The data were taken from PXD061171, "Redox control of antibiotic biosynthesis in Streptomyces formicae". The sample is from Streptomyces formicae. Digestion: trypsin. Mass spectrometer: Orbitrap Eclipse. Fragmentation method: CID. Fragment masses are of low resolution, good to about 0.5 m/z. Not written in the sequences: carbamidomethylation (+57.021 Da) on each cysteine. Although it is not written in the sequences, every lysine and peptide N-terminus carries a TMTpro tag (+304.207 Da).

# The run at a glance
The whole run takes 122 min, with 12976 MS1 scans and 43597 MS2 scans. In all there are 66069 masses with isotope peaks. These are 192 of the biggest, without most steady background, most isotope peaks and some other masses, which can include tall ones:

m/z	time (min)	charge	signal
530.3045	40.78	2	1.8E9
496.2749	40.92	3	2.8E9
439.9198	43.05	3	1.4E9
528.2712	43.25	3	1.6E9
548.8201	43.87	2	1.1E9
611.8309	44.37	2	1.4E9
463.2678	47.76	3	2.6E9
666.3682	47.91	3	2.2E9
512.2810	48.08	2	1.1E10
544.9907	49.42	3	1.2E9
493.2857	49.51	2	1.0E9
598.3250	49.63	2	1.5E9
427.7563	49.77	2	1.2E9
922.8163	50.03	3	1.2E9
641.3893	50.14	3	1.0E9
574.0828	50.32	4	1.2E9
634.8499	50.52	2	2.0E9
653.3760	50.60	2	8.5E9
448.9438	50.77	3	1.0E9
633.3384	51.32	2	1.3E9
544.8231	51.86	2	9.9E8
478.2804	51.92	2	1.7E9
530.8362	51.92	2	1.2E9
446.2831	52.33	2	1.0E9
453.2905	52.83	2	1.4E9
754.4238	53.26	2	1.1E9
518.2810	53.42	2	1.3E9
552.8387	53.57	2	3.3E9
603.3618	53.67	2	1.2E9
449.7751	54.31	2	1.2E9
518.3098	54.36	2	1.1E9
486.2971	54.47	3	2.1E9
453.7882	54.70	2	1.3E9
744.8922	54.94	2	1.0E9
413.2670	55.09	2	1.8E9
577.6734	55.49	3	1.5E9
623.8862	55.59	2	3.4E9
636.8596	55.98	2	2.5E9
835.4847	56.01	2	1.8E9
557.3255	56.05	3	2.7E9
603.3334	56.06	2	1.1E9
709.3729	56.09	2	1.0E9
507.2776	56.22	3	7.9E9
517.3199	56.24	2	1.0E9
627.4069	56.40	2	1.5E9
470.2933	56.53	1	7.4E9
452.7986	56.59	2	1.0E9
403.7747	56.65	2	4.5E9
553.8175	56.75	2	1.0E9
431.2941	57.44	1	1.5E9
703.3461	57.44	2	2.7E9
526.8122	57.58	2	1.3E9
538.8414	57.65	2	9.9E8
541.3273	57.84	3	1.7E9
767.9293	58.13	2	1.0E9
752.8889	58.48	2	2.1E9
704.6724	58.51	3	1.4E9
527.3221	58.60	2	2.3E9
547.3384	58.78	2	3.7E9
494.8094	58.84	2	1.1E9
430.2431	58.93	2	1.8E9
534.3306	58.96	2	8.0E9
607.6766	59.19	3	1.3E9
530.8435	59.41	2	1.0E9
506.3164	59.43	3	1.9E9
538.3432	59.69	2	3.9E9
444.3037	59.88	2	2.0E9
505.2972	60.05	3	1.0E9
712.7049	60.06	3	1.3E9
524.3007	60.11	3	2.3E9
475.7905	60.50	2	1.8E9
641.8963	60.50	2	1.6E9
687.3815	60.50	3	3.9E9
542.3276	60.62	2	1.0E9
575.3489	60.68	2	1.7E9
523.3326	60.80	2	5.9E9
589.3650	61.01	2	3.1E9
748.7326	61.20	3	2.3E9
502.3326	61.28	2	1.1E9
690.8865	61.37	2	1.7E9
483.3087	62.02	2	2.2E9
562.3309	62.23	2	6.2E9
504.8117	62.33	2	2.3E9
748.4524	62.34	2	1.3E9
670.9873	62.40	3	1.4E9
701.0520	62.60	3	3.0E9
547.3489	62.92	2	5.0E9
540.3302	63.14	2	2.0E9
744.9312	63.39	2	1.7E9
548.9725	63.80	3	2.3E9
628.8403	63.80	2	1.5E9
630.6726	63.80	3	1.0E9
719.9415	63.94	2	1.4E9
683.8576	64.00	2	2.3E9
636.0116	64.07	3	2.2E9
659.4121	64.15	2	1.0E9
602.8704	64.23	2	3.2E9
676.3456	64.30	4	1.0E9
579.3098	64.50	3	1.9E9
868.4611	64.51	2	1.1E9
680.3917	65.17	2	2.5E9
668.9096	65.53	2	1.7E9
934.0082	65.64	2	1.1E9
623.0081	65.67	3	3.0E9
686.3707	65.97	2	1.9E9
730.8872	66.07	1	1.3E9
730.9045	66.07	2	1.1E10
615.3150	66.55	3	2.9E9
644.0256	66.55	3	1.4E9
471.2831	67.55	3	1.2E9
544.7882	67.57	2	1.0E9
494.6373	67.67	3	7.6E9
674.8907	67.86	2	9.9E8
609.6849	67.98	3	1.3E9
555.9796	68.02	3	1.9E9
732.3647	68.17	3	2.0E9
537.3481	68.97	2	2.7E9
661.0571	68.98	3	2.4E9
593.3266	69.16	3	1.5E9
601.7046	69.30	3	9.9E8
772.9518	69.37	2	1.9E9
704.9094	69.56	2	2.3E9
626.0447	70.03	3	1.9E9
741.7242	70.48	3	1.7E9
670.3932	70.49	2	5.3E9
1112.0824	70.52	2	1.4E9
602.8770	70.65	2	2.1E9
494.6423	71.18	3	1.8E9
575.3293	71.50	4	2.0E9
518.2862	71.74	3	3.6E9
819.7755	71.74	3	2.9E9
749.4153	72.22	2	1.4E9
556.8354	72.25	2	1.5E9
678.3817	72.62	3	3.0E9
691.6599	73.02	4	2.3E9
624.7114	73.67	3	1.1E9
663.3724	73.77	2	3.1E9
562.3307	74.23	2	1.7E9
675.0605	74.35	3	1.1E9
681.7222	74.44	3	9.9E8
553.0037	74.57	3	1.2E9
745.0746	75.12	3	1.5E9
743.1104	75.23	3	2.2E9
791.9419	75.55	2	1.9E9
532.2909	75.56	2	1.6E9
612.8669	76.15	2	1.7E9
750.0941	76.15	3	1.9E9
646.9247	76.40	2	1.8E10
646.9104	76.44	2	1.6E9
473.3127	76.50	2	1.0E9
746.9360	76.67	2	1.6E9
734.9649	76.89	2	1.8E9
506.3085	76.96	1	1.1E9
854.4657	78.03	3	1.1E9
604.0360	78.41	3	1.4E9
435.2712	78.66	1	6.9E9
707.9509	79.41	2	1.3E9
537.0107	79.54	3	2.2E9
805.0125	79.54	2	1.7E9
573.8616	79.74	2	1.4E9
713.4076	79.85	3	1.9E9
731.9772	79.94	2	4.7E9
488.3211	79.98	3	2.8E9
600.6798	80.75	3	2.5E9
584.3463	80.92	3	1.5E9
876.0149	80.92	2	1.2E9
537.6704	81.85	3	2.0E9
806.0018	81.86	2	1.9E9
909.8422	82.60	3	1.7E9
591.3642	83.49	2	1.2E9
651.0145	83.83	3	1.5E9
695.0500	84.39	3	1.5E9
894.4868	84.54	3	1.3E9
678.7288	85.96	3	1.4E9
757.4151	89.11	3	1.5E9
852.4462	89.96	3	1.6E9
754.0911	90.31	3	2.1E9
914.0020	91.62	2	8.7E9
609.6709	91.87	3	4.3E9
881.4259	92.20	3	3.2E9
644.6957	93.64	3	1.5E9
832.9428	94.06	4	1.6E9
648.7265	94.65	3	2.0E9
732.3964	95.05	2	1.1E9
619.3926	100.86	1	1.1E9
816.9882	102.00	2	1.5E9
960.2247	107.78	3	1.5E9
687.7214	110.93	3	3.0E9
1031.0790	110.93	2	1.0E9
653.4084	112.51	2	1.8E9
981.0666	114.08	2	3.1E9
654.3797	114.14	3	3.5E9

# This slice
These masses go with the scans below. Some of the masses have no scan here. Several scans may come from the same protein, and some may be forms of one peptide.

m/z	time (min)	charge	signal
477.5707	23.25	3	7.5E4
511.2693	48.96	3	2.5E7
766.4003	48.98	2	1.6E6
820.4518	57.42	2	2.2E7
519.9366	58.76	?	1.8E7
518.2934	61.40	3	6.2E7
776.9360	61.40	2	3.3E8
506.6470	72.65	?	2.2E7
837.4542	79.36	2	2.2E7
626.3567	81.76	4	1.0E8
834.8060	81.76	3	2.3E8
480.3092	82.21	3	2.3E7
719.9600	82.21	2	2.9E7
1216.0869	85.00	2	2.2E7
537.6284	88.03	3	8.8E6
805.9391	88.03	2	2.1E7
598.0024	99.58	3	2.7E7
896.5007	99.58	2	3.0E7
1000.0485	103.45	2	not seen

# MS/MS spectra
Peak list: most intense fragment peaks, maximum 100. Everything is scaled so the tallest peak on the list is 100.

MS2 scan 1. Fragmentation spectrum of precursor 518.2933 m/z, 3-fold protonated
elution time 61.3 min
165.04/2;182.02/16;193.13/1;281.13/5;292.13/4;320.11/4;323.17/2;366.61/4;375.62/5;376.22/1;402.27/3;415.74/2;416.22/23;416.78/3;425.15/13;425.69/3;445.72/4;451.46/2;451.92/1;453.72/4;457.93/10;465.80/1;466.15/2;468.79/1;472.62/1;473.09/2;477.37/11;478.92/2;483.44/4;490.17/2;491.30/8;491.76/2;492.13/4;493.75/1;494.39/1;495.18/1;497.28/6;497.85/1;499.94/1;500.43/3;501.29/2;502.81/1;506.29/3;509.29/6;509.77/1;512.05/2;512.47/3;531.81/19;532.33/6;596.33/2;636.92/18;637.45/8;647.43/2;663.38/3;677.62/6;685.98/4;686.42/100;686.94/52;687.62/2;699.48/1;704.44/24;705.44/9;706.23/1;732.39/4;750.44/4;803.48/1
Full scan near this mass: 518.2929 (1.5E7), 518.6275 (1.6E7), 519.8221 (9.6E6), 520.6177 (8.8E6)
Assignment: AASESVGRPIVY
Certainty: near certain
Other candidates: none
Source protein: Alpha-galactosidase (KY5_0888, A0A291Q335)
Interpreted peaks: y1+ +Y 182.02 | y2+ +V 281.13 | y4+ +PI 491.30 | y6+ +GR 704.44 | y7++ +V 402.27 | y8++ +S 445.72 | b4+ 663.38 | b5+ +S 750.44 | b6++ +V 425.15 | b7++ +G 453.72 | b8++ +R 531.81 | b10++ +PI 636.92 | b11++ +V 686.42 | b5-H2O+ 732.39 | b6-H2O++ 416.22 | a3+ 506.29 | y6+ iso1 705.44

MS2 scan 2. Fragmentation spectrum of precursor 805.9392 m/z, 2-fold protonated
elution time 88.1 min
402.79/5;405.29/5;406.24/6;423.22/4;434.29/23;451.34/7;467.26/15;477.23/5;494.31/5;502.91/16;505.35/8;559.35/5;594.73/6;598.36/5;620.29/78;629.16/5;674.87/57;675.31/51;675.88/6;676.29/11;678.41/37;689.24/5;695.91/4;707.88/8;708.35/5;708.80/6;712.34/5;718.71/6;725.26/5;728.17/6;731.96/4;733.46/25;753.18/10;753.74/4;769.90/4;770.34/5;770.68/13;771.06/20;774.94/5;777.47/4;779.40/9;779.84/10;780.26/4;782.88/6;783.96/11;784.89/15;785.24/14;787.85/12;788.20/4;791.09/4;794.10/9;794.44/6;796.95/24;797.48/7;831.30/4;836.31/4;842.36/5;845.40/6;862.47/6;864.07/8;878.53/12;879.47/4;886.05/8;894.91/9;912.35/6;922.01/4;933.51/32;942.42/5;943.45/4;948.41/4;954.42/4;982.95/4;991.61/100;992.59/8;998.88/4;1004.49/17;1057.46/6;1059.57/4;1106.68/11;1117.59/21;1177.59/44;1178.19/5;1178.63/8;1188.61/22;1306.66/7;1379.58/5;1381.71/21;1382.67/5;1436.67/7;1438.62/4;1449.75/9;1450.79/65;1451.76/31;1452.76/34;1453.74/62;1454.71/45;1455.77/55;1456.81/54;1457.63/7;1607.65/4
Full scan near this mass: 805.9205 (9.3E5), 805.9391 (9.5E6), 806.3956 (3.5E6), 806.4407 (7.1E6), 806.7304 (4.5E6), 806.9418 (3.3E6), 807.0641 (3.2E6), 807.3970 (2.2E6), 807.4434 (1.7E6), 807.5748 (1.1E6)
Assignment: EADLAEALAFTR
Certainty: near certain
Other candidates: none
Source protein: Sugar phosphate isomerase/epimerase (KY5_4514, A0A291QD33)
Interpreted peaks: y3+ +FTR 423.22 | y4+ +A 494.31 | y6+ +AL 678.41 | y8+ +AE 878.53 | y9+ +L 991.61 | y10+ +D 1106.68 | y11+ +A 1177.59 | b1+ +E 434.29 | b2+ +A 505.35 | b3+ +D 620.29 | b4+ +L 733.46 | b6+ +AE 933.51 | b7+ +A 1004.49 | b8+ +L 1117.59 | b9+ +A 1188.61 | b11+ +FT 1436.67 | y3-H2O+ 405.29 | precursor-H2O++ 796.95 | y8+ iso1 879.47 | y9+ iso1 992.59

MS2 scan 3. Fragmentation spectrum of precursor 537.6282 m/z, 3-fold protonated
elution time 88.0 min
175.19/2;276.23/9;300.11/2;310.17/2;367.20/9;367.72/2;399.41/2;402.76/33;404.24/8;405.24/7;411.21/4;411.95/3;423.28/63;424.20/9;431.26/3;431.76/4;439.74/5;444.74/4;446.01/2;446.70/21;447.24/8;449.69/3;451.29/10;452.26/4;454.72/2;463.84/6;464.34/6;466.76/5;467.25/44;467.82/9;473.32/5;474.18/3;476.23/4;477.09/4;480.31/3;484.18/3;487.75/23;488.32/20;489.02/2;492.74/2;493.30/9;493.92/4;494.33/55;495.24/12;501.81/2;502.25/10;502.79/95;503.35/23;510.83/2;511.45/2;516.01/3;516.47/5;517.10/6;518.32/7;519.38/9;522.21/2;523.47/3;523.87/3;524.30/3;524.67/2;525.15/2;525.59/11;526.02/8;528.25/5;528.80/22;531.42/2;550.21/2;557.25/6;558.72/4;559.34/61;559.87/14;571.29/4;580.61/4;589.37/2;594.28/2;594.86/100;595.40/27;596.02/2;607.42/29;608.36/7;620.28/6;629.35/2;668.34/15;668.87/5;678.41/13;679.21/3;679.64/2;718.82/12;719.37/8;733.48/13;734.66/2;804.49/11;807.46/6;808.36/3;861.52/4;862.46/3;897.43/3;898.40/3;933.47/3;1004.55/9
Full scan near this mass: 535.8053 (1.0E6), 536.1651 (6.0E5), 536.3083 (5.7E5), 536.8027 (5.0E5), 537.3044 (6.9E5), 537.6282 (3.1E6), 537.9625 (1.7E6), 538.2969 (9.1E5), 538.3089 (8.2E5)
The same neutral mass as scan 2, in a different charge state and at about the same time. Recurring here: that scan's b3+, b4+, b6+, b7+, y3+, y4+ and y6+.
Assignment: EADLAEALAFTR
Certainty: near certain
Other candidates: none
Source protein: Sugar phosphate isomerase/epimerase (KY5_4514, A0A291QD33)
Interpreted peaks: y1+ +R 175.19 | y2+ +T 276.23 | y3+ +F 423.28 | y4+ +A 494.33 | y5+ +L 607.42 | y6+ +A 678.41 | y7+ +E 807.46 | y7++ 404.24 | y8++ +A 439.74 | b3+ +EAD 620.28 | b4+ +L 733.48 | b4++ 367.20 | b5+ +A 804.49 | b5++ 402.76 | b6+ +E 933.47 | b6++ 467.25 | b7+ +A 1004.55 | b7++ 502.79 | b8++ +L 559.34 | b9++ +A 594.86 | b10++ +F 668.34 | b11++ +T 718.82 | y3+ iso1 424.20 | y4+ iso1 495.24 | y5+ iso1 608.36 | y6+ iso1 679.21 | b4+ iso1 734.66 | y7+ iso1 808.36

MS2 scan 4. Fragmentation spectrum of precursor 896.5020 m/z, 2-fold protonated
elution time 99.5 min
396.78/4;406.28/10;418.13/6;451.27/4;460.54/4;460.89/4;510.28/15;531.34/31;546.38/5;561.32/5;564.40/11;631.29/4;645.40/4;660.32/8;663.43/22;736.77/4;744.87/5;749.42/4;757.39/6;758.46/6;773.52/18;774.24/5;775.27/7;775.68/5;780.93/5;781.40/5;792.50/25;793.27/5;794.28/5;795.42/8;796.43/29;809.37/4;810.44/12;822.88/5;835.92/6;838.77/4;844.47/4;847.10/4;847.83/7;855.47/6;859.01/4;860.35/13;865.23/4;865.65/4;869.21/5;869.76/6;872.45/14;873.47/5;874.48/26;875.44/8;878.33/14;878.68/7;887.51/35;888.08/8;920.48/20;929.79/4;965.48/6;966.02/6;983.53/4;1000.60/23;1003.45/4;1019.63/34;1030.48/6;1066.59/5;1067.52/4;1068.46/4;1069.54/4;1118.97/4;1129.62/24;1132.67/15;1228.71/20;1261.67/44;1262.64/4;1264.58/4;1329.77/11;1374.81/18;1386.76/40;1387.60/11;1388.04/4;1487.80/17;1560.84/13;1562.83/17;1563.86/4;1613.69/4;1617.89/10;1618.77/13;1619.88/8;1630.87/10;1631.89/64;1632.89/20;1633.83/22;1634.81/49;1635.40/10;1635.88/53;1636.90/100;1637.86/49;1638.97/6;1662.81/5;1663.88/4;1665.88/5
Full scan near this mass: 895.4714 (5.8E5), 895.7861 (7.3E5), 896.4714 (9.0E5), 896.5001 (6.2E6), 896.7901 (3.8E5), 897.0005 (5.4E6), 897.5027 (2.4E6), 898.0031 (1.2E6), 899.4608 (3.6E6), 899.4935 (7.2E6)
Assignment: TGTVEQVLELWGR
Certainty: near certain
Other candidates: none
Source protein: Pup--protein ligase (pafA, A0A291Q3W6)
Interpreted peaks: y3+ +WGR 418.13 | y4+ +L 531.34 | y5+ +E 660.32 | y6+ +L 773.52 | y7+ +V 872.45 | y8+ +Q 1000.60 | y9+ +E 1129.62 | y10+ +V 1228.71 | y11+ +T 1329.77 | y12+ +G 1386.76 | b1+ +T 406.28 | b3+ +GT 564.40 | b4+ +V 663.43 | b5+ +E 792.50 | b6+ +Q 920.48 | b7+ +V 1019.63 | b8+ +L 1132.67 | b9+ +E 1261.67 | b10+ +L 1374.81 | b11+ +W 1560.84 | b12+ +G 1617.89 | y7-NH3+ 855.47 | y8-NH3+ 983.53 | b3-H2O+ 546.38 | b4-H2O+ 645.40 | precursor-H2O++ 887.51 | y7+ iso1 873.47 | b9+ iso1 1262.64 | y12+ iso1 1387.60

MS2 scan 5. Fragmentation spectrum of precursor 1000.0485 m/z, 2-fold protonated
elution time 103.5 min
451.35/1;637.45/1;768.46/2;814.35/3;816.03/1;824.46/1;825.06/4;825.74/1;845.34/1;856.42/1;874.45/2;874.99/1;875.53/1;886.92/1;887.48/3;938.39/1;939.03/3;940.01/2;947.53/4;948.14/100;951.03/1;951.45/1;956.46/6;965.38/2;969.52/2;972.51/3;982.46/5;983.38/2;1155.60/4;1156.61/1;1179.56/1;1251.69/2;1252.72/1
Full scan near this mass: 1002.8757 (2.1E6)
Assignment: not identified

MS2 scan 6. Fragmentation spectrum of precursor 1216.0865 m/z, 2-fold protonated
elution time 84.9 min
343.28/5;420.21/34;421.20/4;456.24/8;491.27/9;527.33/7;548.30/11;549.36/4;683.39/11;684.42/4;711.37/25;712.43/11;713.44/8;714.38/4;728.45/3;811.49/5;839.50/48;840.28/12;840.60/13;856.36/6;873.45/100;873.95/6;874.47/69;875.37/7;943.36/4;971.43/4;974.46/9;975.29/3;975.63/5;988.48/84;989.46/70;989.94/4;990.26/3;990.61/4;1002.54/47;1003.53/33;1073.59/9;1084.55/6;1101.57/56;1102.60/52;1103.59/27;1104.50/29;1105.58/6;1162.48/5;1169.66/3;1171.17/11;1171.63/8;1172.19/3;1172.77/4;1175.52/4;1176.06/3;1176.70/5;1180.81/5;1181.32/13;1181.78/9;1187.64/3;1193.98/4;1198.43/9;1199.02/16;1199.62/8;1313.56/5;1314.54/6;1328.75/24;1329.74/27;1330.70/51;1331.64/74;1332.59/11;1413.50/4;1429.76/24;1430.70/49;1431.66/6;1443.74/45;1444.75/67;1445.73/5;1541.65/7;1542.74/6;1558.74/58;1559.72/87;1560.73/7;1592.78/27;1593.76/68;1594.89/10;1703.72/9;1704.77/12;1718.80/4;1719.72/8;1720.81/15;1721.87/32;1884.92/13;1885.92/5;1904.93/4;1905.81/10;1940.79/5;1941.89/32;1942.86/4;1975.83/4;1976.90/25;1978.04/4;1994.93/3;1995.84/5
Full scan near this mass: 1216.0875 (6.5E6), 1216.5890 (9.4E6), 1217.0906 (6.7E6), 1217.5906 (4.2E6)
Assignment: DAGYQYVNLDDCWALPAR
Certainty: near certain
Other candidates: none
Source protein: Alpha-galactosidase (KY5_0888, A0A291Q335)
Interpreted peaks: y3+ +PAR 343.28 | y4+ +L 456.24 | y5+ +A 527.33 | y6+ +W 713.44 | y7+ +C 873.45 | y8+ +D 988.48 | y11+ +NLD 1330.70 | y12+ +V 1429.76 | y13+ +Y 1592.78 | y14+ +Q 1720.81 | y16+ +GY 1940.79 | b1+ +D 420.21 | b2+ +A 491.27 | b3+ +G 548.30 | b4+ +Y 711.37 | b5+ +Q 839.50 | b6+ +Y 1002.54 | b7+ +V 1101.57 | b9+ +NL 1328.75 | b10+ +D 1443.74 | b11+ +D 1558.74 | b12+ +C 1718.80 | b13+ +W 1904.93 | b14+ +A 1975.83 | y7-NH3+ 856.36 | y8-NH3+ 971.43 | y11-NH3+ 1313.56 | y14-NH3+ 1703.72 | y17-NH3+ 1994.93 | b7-NH3+ 1084.55 | b11-NH3+ 1541.65 | a4+ 683.39 | a5+ 811.49 | a6+ 974.46 | a7+ 1073.59 | a8+ 1187.64 | b1+ iso1 421.20 | b3+ iso1 549.36 | b4+ iso1 712.43 | y6+ iso1 714.38 | b6+ iso1 1003.53 | b11-NH3+ iso1 1542.74

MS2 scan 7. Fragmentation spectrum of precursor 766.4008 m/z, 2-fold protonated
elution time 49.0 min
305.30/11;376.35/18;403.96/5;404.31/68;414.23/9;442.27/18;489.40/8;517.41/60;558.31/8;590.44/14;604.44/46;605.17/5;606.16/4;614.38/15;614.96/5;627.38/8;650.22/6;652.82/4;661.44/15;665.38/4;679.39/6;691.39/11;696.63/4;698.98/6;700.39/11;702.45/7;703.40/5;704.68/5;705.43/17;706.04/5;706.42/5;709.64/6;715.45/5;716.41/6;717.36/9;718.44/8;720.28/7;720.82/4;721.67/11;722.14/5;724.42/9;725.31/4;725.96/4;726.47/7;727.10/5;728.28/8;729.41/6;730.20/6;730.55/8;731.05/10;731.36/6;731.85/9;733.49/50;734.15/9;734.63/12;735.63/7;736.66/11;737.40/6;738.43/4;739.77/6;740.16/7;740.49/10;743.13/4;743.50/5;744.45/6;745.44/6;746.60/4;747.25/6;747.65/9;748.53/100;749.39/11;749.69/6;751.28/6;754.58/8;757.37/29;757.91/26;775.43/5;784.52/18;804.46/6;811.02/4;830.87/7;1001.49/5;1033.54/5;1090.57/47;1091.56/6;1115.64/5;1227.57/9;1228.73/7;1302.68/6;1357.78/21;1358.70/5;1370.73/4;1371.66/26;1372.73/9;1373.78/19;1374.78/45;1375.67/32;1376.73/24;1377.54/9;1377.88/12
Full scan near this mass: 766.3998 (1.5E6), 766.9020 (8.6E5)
Assignment: HGQTSWNLER
Certainty: near certain
Other candidates: none
Source protein: Putative, related to broad specificity phosphatase (KY5_2698c, A0A291Q871)
Interpreted peaks: y5+ 717.36 | y6+ +S 804.46 | y8+ +QT 1033.54 | y8++ 517.41 | y9+ +G 1090.57 | b1+ +H 442.27 | b3+ +GQ 627.38 | b4+ +T 728.28 | b6+ +SW 1001.49 | b7+ +N 1115.64 | b9+ +LE 1357.78 | a1+ 414.23 | a4+ or y5-NH3+ 700.39 | precursor-H2O++ 757.37 | y9+ iso1 1091.56 | b9+ iso1 1358.70

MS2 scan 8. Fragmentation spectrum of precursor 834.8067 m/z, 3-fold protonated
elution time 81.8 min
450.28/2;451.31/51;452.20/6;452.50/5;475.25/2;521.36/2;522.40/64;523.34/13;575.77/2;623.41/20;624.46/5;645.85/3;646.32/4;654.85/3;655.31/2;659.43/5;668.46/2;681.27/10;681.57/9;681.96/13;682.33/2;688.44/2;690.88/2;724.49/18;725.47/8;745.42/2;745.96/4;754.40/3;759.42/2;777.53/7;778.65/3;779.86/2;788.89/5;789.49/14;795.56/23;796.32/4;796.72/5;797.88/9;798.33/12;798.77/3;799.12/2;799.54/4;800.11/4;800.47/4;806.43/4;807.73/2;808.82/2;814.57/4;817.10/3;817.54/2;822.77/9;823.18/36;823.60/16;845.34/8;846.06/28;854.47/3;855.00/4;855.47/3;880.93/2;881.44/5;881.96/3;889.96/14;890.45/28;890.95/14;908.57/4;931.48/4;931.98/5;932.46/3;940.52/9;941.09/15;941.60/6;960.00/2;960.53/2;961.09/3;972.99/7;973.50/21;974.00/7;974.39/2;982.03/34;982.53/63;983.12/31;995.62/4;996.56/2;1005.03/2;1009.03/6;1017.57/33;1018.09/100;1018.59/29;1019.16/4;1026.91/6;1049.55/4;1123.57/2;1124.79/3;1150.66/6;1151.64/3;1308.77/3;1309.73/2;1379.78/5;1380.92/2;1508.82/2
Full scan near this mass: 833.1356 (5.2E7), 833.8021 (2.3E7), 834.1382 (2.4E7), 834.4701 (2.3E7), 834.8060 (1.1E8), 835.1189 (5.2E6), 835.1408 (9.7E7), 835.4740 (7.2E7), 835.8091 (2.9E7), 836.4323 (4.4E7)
Assignment: AVALFNETGTAQSIATTAK
Certainty: near certain
Other candidates: none
Source protein: Alpha-galactosidase (KY5_0888, A0A291Q335)
Interpreted peaks: y1+ +K 451.31 | y2+ +A 522.40 | y3+ +T 623.41 | y4+ +T 724.49 | y5+ +A 795.56 | y6+ +I 908.57 | y7+ +S 995.62 | b4+ 659.43 | b7+ +FNE 1049.55 | b8+ +T 1150.66 | b10+ +GT 1308.77 | b10++ 654.85 | b11+ +A 1379.78 | b12++ +Q 754.40 | b13++ +S 798.33 | b14++ +I 854.47 | b15++ +A 889.96 | b16++ +T 940.52 | y5-H2O+ 777.53 | b11-H2O++ 681.57 | b17-H2O++ 982.53 | b18-H2O++ 1017.57 | y1+ iso1 452.20 | y2+ iso1 523.34 | y3+ iso1 624.46 | y4+ iso1 725.47 | y5-H2O+ iso1 778.65 | y7+ iso1 996.56 | b8+ iso1 1151.64 | b10+ iso1 1309.73 | b11+ iso1 1380.92

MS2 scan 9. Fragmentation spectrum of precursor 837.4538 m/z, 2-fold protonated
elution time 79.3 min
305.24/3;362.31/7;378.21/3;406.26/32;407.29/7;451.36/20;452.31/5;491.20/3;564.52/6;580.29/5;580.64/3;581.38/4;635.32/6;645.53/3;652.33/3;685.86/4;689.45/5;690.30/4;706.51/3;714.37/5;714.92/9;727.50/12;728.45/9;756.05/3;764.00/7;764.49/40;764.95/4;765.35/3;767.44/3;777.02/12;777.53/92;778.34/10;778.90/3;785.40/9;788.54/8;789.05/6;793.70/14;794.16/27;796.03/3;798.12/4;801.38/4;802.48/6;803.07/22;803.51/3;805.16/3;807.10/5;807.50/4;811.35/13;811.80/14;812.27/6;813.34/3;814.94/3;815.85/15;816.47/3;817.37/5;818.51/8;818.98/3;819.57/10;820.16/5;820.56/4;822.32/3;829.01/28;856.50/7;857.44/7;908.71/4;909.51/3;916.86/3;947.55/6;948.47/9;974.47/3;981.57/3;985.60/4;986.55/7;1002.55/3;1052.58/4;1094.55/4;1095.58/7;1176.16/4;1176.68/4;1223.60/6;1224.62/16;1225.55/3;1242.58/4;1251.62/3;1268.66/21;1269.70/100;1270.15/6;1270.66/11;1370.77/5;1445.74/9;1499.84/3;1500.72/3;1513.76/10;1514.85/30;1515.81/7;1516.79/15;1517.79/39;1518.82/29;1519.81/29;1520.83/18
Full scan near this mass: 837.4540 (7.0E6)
Assignment: TPWEEFEK
Certainty: very likely
Other candidates: none
Source protein: Formate dehydrogenase oxidoreductase protein (KY5_1960, A0A291Q608)
Interpreted peaks: y1+ +K 451.36 | y2+ +E 580.29 | y3+ +F 727.50 | y4+ +E 856.50 | y5+ +E 985.60 | y7+ +PW 1268.66 | b1+ +T 406.26 | b3+ +PW 689.45 | b4+ +E 818.51 | b5+ +E 947.55 | b6+ +F 1094.55 | b7+ +E 1223.60 | y7-NH3+ 1251.62 | a1+ 378.21 | b1+ iso1 407.29 | y1+ iso1 452.31

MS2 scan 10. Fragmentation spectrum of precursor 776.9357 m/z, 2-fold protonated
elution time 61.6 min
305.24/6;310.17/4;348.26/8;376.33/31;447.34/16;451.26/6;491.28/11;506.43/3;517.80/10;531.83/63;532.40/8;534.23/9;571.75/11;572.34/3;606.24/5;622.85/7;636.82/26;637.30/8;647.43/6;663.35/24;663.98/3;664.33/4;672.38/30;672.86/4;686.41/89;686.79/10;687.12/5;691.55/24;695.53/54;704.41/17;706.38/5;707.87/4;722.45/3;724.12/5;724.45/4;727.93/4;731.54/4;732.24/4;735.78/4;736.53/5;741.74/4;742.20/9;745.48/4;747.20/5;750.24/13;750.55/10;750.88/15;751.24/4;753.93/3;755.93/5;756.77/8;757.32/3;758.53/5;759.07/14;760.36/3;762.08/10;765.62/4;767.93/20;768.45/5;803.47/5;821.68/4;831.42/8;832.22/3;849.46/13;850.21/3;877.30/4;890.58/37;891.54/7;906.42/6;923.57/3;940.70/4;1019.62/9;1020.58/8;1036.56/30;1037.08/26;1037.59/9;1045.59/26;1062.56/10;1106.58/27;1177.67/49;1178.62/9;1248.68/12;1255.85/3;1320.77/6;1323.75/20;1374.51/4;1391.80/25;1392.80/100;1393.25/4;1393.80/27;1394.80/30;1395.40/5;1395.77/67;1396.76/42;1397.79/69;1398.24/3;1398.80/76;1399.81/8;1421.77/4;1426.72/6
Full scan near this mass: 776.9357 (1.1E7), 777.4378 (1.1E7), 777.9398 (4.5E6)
The same neutral mass as scan 1, at another charge and at about the same time. The peaks in common include scan 1's b4+, b5+, b8++, b11++, y4+ and y6+.
Assignment: AASESVGRPIVY
Certainty: near certain
Other candidates: none
Source protein: Alpha-galactosidase (KY5_0888, A0A291Q335)
Interpreted peaks: y4+ 491.28 | y5+ +R 647.43 | y6+ +G 704.41 | y7+ +V 803.47 | y8+ +S 890.58 | y9+ +E 1019.62 | y10+ +S 1106.58 | y11+ +A 1177.67 | b1+ +A 376.33 | b2+ +A 447.34 | b3+ +S 534.23 | b4+ +E 663.35 | b5+ +S 750.55 | b6+ +V 849.46 | b7+ +G 906.42 | b8+ +R 1062.56 | b8++ 531.83 | b11++ +PIV 686.41 | b6-H2O+ 831.42 | b8-NH3+ 1045.59 | a1+ 348.26 | a3+ 506.43 | a5+ 722.45 | precursor-H2O++ 767.93 | b6-H2O+ iso1 832.22 | y8+ iso1 891.54 | y11+ iso1 1178.62

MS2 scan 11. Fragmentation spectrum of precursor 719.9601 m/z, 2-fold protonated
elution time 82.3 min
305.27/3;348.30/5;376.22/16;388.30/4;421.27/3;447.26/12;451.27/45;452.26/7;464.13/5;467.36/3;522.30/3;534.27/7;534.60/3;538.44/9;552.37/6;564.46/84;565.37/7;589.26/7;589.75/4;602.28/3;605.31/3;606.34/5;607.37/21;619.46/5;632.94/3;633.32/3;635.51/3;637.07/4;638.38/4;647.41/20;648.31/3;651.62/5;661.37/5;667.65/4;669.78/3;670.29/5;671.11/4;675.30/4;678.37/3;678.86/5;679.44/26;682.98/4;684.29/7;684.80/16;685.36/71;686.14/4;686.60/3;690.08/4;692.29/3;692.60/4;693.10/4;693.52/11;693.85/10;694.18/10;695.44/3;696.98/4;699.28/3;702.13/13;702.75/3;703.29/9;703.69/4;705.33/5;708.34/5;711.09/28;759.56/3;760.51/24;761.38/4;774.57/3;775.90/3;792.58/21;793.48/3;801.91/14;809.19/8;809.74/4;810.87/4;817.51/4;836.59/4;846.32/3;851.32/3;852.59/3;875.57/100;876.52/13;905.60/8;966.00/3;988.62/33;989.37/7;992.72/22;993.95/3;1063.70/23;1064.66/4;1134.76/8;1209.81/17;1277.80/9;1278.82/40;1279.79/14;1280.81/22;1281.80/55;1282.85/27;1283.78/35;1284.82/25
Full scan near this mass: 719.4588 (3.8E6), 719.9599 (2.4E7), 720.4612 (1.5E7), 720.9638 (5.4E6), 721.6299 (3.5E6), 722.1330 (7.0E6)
Assignment: AASLLDIK
Certainty: near certain
Other candidates: none
Source protein: Pseudouridine synthase (KY5_2053c, A0A291Q5Q8)
Interpreted peaks: y1+ +K 451.27 | y2+ +I 564.46 | y3+ +D 679.44 | y4+ +L 792.58 | y5+ +L 905.60 | y6+ +S 992.72 | y7+ +A 1063.70 | b1+ +A 376.22 | b2+ +A 447.26 | b3+ +S 534.27 | b4+ +L 647.41 | b5+ +L 760.51 | b6+ +D 875.57 | b7+ +I 988.62 | y4-H2O+ 774.57 | a1+ 348.30 | a4+ 619.46 | precursor-H2O++ 711.09 | y1+ iso1 452.26 | y2+ iso1 565.37 | b4+ iso1 648.31 | b5+ iso1 761.38 | y4+ iso1 793.48 | b6+ iso1 876.52 | y7+ iso1 1064.66

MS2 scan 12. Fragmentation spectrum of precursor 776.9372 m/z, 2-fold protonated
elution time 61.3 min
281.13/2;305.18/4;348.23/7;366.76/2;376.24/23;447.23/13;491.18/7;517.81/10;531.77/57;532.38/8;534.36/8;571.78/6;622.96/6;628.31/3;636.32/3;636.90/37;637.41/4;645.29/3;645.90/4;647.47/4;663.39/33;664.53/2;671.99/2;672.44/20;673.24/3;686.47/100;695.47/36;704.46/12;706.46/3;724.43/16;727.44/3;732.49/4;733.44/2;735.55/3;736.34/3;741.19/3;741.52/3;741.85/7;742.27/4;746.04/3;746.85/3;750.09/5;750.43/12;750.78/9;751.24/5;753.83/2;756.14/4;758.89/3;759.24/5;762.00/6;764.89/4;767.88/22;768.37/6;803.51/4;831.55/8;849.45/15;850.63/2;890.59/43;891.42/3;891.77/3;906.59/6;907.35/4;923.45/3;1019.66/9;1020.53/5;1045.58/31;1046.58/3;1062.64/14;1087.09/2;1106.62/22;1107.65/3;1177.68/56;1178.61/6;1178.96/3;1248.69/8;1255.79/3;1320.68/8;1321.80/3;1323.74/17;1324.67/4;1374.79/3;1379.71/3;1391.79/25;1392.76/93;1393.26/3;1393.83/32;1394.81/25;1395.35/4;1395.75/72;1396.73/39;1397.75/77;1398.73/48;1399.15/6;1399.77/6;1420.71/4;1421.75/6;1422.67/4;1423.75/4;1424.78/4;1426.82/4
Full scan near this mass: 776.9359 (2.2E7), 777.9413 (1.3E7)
Same neutral mass as scan 1, at another charge and at about the same time. Recurring here: that scan's b4+, b5+, b8++, b10++, b11++, y2+ and y6+.
Assignment: AASESVGRPIVY
Certainty: near certain
Other candidates: none
Source protein: Alpha-galactosidase (KY5_0888, A0A291Q335)
Interpreted peaks: y2+ +VY 281.13 | y5+ +RPI 647.47 | y6+ +G 704.46 | y7+ +V 803.51 | y8+ +S 890.59 | y9+ +E 1019.66 | y10+ +S 1106.62 | y11+ +A 1177.68 | b1+ +A 376.24 | b2+ +A 447.23 | b3+ +S 534.36 | b4+ +E 663.39 | b5+ +S 750.43 | b6+ +V 849.45 | b7+ +G 906.59 | b8+ +R 1062.64 | b8++ 531.77 | b10++ +PI 636.90 | b11++ +V 686.47 | b4-H2O+ 645.29 | b5-H2O+ 732.49 | b6-H2O+ 831.55 | b8-NH3+ 1045.58 | b10-NH3+ 1255.79 | a1+ 348.23 | precursor-H2O++ 767.88 | b4+ iso1 664.53 | b6+ iso1 850.63 | y8+ iso1 891.42 | y9+ iso1 1020.53 | b8-NH3+ iso1 1046.58 | y10+ iso1 1107.65 | y11+ iso1 1178.61

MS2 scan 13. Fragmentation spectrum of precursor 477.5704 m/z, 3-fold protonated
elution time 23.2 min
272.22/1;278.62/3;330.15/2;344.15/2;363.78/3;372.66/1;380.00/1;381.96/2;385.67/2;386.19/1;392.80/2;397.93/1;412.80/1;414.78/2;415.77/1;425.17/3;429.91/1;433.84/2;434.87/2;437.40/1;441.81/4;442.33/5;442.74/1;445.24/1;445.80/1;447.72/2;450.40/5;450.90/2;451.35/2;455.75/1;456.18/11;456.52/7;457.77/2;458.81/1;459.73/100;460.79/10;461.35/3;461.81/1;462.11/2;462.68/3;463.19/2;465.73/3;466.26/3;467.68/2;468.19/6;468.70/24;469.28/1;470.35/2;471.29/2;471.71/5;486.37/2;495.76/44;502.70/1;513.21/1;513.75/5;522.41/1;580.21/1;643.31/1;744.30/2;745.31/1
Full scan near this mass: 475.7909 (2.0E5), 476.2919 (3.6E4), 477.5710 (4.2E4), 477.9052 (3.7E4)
Assignment: HNMTM(+15.99)SHPR
Certainty: very likely
Other candidates: none
Source protein: Pup--protein ligase (pafA, A0A291Q3W6)
Interpreted peaks: y6+ 744.30 | b2++ +HN 278.62 | b3++ +M 344.15 | b5++ +TM(+15.99) 468.70

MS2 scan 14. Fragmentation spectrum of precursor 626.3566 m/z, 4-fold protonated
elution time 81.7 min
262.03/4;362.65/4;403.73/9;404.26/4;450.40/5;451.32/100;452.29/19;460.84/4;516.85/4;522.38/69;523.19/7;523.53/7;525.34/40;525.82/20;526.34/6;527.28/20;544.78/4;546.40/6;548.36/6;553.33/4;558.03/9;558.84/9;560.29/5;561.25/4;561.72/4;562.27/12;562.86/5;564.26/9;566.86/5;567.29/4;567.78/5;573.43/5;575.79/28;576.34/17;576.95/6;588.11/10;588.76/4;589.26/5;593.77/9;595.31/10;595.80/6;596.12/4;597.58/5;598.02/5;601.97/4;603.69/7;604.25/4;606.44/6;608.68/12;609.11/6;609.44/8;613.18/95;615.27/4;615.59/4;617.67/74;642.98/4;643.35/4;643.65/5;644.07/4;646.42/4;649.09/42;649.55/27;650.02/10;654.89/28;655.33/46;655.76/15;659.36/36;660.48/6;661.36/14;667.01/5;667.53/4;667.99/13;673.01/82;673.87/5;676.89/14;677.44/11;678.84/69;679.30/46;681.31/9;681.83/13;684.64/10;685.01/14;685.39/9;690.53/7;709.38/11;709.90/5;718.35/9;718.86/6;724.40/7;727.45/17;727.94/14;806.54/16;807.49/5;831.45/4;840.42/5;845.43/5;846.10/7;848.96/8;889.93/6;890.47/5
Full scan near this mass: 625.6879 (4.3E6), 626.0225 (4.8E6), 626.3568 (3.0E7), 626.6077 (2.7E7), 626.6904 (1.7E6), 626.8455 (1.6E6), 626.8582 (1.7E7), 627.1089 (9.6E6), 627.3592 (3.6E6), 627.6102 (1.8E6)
The same neutral mass as scan 8, at another charge and at about the same time. Shared peaks include scan 8's b4+, b10++, y1+, y2+ and y4+.
Assignment: AVALFNETGTAQSIATTAK
Certainty: near certain
Other candidates: none
Source protein: Alpha-galactosidase (KY5_0888, A0A291Q335)
Interpreted peaks: y1+ +K 451.32 | y2+ +A 522.38 | y4+ +TT 724.40 | y11++ 676.89 | y12++ +T 727.45 | b3+ +AVA 546.40 | b4+ +L 659.36 | b5+ +F 806.54 | b10++ 655.33 | y1+ iso1 452.29 | y2+ iso1 523.19 | b4+ iso1 660.48 | b5+ iso1 807.49

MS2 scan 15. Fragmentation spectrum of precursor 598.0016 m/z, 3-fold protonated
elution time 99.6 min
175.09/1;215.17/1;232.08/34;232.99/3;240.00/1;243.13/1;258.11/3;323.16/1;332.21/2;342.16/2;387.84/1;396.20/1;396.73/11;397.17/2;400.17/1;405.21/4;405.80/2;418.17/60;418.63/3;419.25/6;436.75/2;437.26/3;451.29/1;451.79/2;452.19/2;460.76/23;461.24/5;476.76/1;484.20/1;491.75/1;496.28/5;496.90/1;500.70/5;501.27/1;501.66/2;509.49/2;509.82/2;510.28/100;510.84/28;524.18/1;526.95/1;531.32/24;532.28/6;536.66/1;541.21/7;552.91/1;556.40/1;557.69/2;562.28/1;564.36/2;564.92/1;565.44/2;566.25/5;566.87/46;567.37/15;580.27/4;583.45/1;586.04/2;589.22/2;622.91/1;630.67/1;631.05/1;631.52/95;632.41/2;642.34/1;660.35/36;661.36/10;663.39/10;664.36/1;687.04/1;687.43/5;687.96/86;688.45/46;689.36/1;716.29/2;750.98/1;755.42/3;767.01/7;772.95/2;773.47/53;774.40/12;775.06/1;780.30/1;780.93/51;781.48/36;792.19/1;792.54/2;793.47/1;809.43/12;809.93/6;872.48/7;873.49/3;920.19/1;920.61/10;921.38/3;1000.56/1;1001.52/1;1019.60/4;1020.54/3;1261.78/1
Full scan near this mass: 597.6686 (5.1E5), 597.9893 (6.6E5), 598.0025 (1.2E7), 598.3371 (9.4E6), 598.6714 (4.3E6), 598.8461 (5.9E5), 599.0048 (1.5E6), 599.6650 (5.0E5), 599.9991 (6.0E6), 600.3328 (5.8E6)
The same neutral mass as scan 4, at another charge and at about the same time. Shared peaks include scan 4's b5+, b6+, b7+, y3+, y4+, y5+, y6+ and y7+.
Assignment: TGTVEQVLELWGR
Certainty: near certain
Other candidates: none
Source protein: Pup--protein ligase (pafA, A0A291Q3W6)
Interpreted peaks: y2+ +GR 232.08 | y3+ +W 418.17 | y4+ +L 531.32 | y5+ +E 660.35 | y6+ +L 773.47 | y7+ +V 872.48 | y8++ +Q 500.70 | b3+ +TGT 564.36 | b4+ +V 663.39 | b5+ +E 792.54 | b5++ 396.73 | b6+ +Q 920.61 | b6++ 460.76 | b7+ +V 1019.60 | b7++ 510.28 | b8++ +L 566.87 | b9++ +E 631.52 | b10++ +L 687.96 | b11++ +W 780.93 | b12++ +G 809.43 | y6-H2O+ 755.42 | y4+ iso1 532.28 | y5+ iso1 661.36 | b4+ iso1 664.36 | b5+ iso1 793.47 | y7+ iso1 873.49 | b7+ iso1 1020.54

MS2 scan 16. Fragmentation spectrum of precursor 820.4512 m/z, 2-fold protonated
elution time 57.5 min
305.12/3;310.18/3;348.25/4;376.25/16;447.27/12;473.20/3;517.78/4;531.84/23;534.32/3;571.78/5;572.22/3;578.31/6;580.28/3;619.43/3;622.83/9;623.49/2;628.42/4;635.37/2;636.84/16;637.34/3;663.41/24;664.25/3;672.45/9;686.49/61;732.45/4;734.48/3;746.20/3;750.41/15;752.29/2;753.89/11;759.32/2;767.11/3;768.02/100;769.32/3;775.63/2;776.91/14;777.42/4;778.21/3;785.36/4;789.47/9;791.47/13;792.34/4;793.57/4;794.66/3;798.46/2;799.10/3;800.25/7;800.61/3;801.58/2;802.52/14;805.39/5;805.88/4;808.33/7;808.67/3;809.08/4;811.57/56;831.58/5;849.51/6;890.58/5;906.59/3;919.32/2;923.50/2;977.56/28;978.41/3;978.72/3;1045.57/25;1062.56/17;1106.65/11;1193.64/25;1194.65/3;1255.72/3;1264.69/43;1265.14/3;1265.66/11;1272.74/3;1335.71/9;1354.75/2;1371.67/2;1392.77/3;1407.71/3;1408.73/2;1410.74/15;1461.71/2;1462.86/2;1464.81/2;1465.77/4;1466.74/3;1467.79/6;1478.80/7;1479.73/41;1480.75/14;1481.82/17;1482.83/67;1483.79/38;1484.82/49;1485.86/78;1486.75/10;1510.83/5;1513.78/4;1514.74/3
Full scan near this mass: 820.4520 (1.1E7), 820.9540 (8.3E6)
Relative to scan 12, this peptide measures about 87.03 Da heavier. Shared peaks include that scan's b4+, b5+, b6+, b7+, b8+, b8++, b10++ and b11++. Shifted by that mass: scan 12's y5+ to 734.48 (y6+ here), y6+ to 791.47 (y7+ here), y7+ to 890.58 (y8+ here), y8+ to 977.56 (y9+ here), y9+ to 1106.65 (y10+ here).
Assignment: AASESVGRPIVYS
Certainty: near certain
Other candidates: none
Source protein: Alpha-galactosidase (KY5_0888, A0A291Q335)
Interpreted peaks: y5+ 578.31 | y6+ +R 734.48 | y7+ +G 791.47 | y8+ +V 890.58 | y9+ +S 977.56 | y10+ +E 1106.65 | y11+ +S 1193.64 | y12+ +A 1264.69 | b1+ +A 376.25 | b2+ +A 447.27 | b3+ +S 534.32 | b4+ +E 663.41 | b5+ +S 750.41 | b6+ +V 849.51 | b7+ +G 906.59 | b8+ +R 1062.56 | b8++ 531.84 | b10+ +PI 1272.74 | b10++ 636.84 | b11++ +V 686.49 | b12++ +Y 768.02 | b5-H2O+ 732.45 | b8-NH3+ 1045.57 | b10-NH3+ 1255.72 | b11-NH3+ 1354.75 | a1+ 348.25 | a4+ 635.37 | precursor-H2O++ 811.57 | b4+ iso1 664.25 | y7+ iso1 792.34 | y9+ iso1 978.41 | y11+ iso1 1194.65

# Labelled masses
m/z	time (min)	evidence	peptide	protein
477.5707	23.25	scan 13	HNMTM(+15.99)SHPR	pafA
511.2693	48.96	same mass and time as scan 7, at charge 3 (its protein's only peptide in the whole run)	HGQTSWNLER	Putative, related to broad specificity phosphatase (A0A291Q871) (rests on one peptide)
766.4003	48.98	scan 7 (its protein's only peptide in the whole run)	HGQTSWNLER	Putative, related to broad specificity phosphatase (A0A291Q871) (rests on one peptide)
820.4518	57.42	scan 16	AASESVGRPIVYS	Alpha-galactosidase (A0A291Q335)
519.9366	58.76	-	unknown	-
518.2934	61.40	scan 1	AASESVGRPIVY	Alpha-galactosidase (A0A291Q335)
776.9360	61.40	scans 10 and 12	AASESVGRPIVY	Alpha-galactosidase (A0A291Q335)
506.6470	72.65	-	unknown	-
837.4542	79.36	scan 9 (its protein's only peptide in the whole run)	TPWEEFEK	Formate dehydrogenase oxidoreductase protein (A0A291Q608) (rests on one peptide)
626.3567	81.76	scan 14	AVALFNETGTAQSIATTAK	Alpha-galactosidase (A0A291Q335)
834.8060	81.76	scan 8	AVALFNETGTAQSIATTAK	Alpha-galactosidase (A0A291Q335)
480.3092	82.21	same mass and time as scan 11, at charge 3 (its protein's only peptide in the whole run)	AASLLDIK	Pseudouridine synthase (A0A291Q5Q8) (rests on one peptide)
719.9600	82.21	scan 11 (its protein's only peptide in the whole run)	AASLLDIK	Pseudouridine synthase (A0A291Q5Q8) (rests on one peptide)
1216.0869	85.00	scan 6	DAGYQYVNLDDCWALPAR	Alpha-galactosidase (A0A291Q335)
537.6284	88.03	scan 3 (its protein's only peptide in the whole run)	EADLAEALAFTR	Sugar phosphate isomerase/epimerase (A0A291QD33) (rests on one peptide)
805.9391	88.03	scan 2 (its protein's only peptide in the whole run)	EADLAEALAFTR	Sugar phosphate isomerase/epimerase (A0A291QD33) (rests on one peptide)
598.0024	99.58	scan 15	TGTVEQVLELWGR	pafA
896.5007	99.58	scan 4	TGTVEQVLELWGR	pafA
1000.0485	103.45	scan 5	unknown	-

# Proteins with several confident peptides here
- Scans 1, 6, 8, 10, 12, 14 and 16: 4 peptides of Alpha-galactosidase (KY5_0888, A0A291Q335). These scans cover residues 104-121, 215-227 and 367-385 of its 694 residues.
- Scans 4, 13 and 15: 2 peptides of Pup--protein ligase (pafA, A0A291Q3W6). These scans cover residues 297-309 and 342-350 of its 453 residues.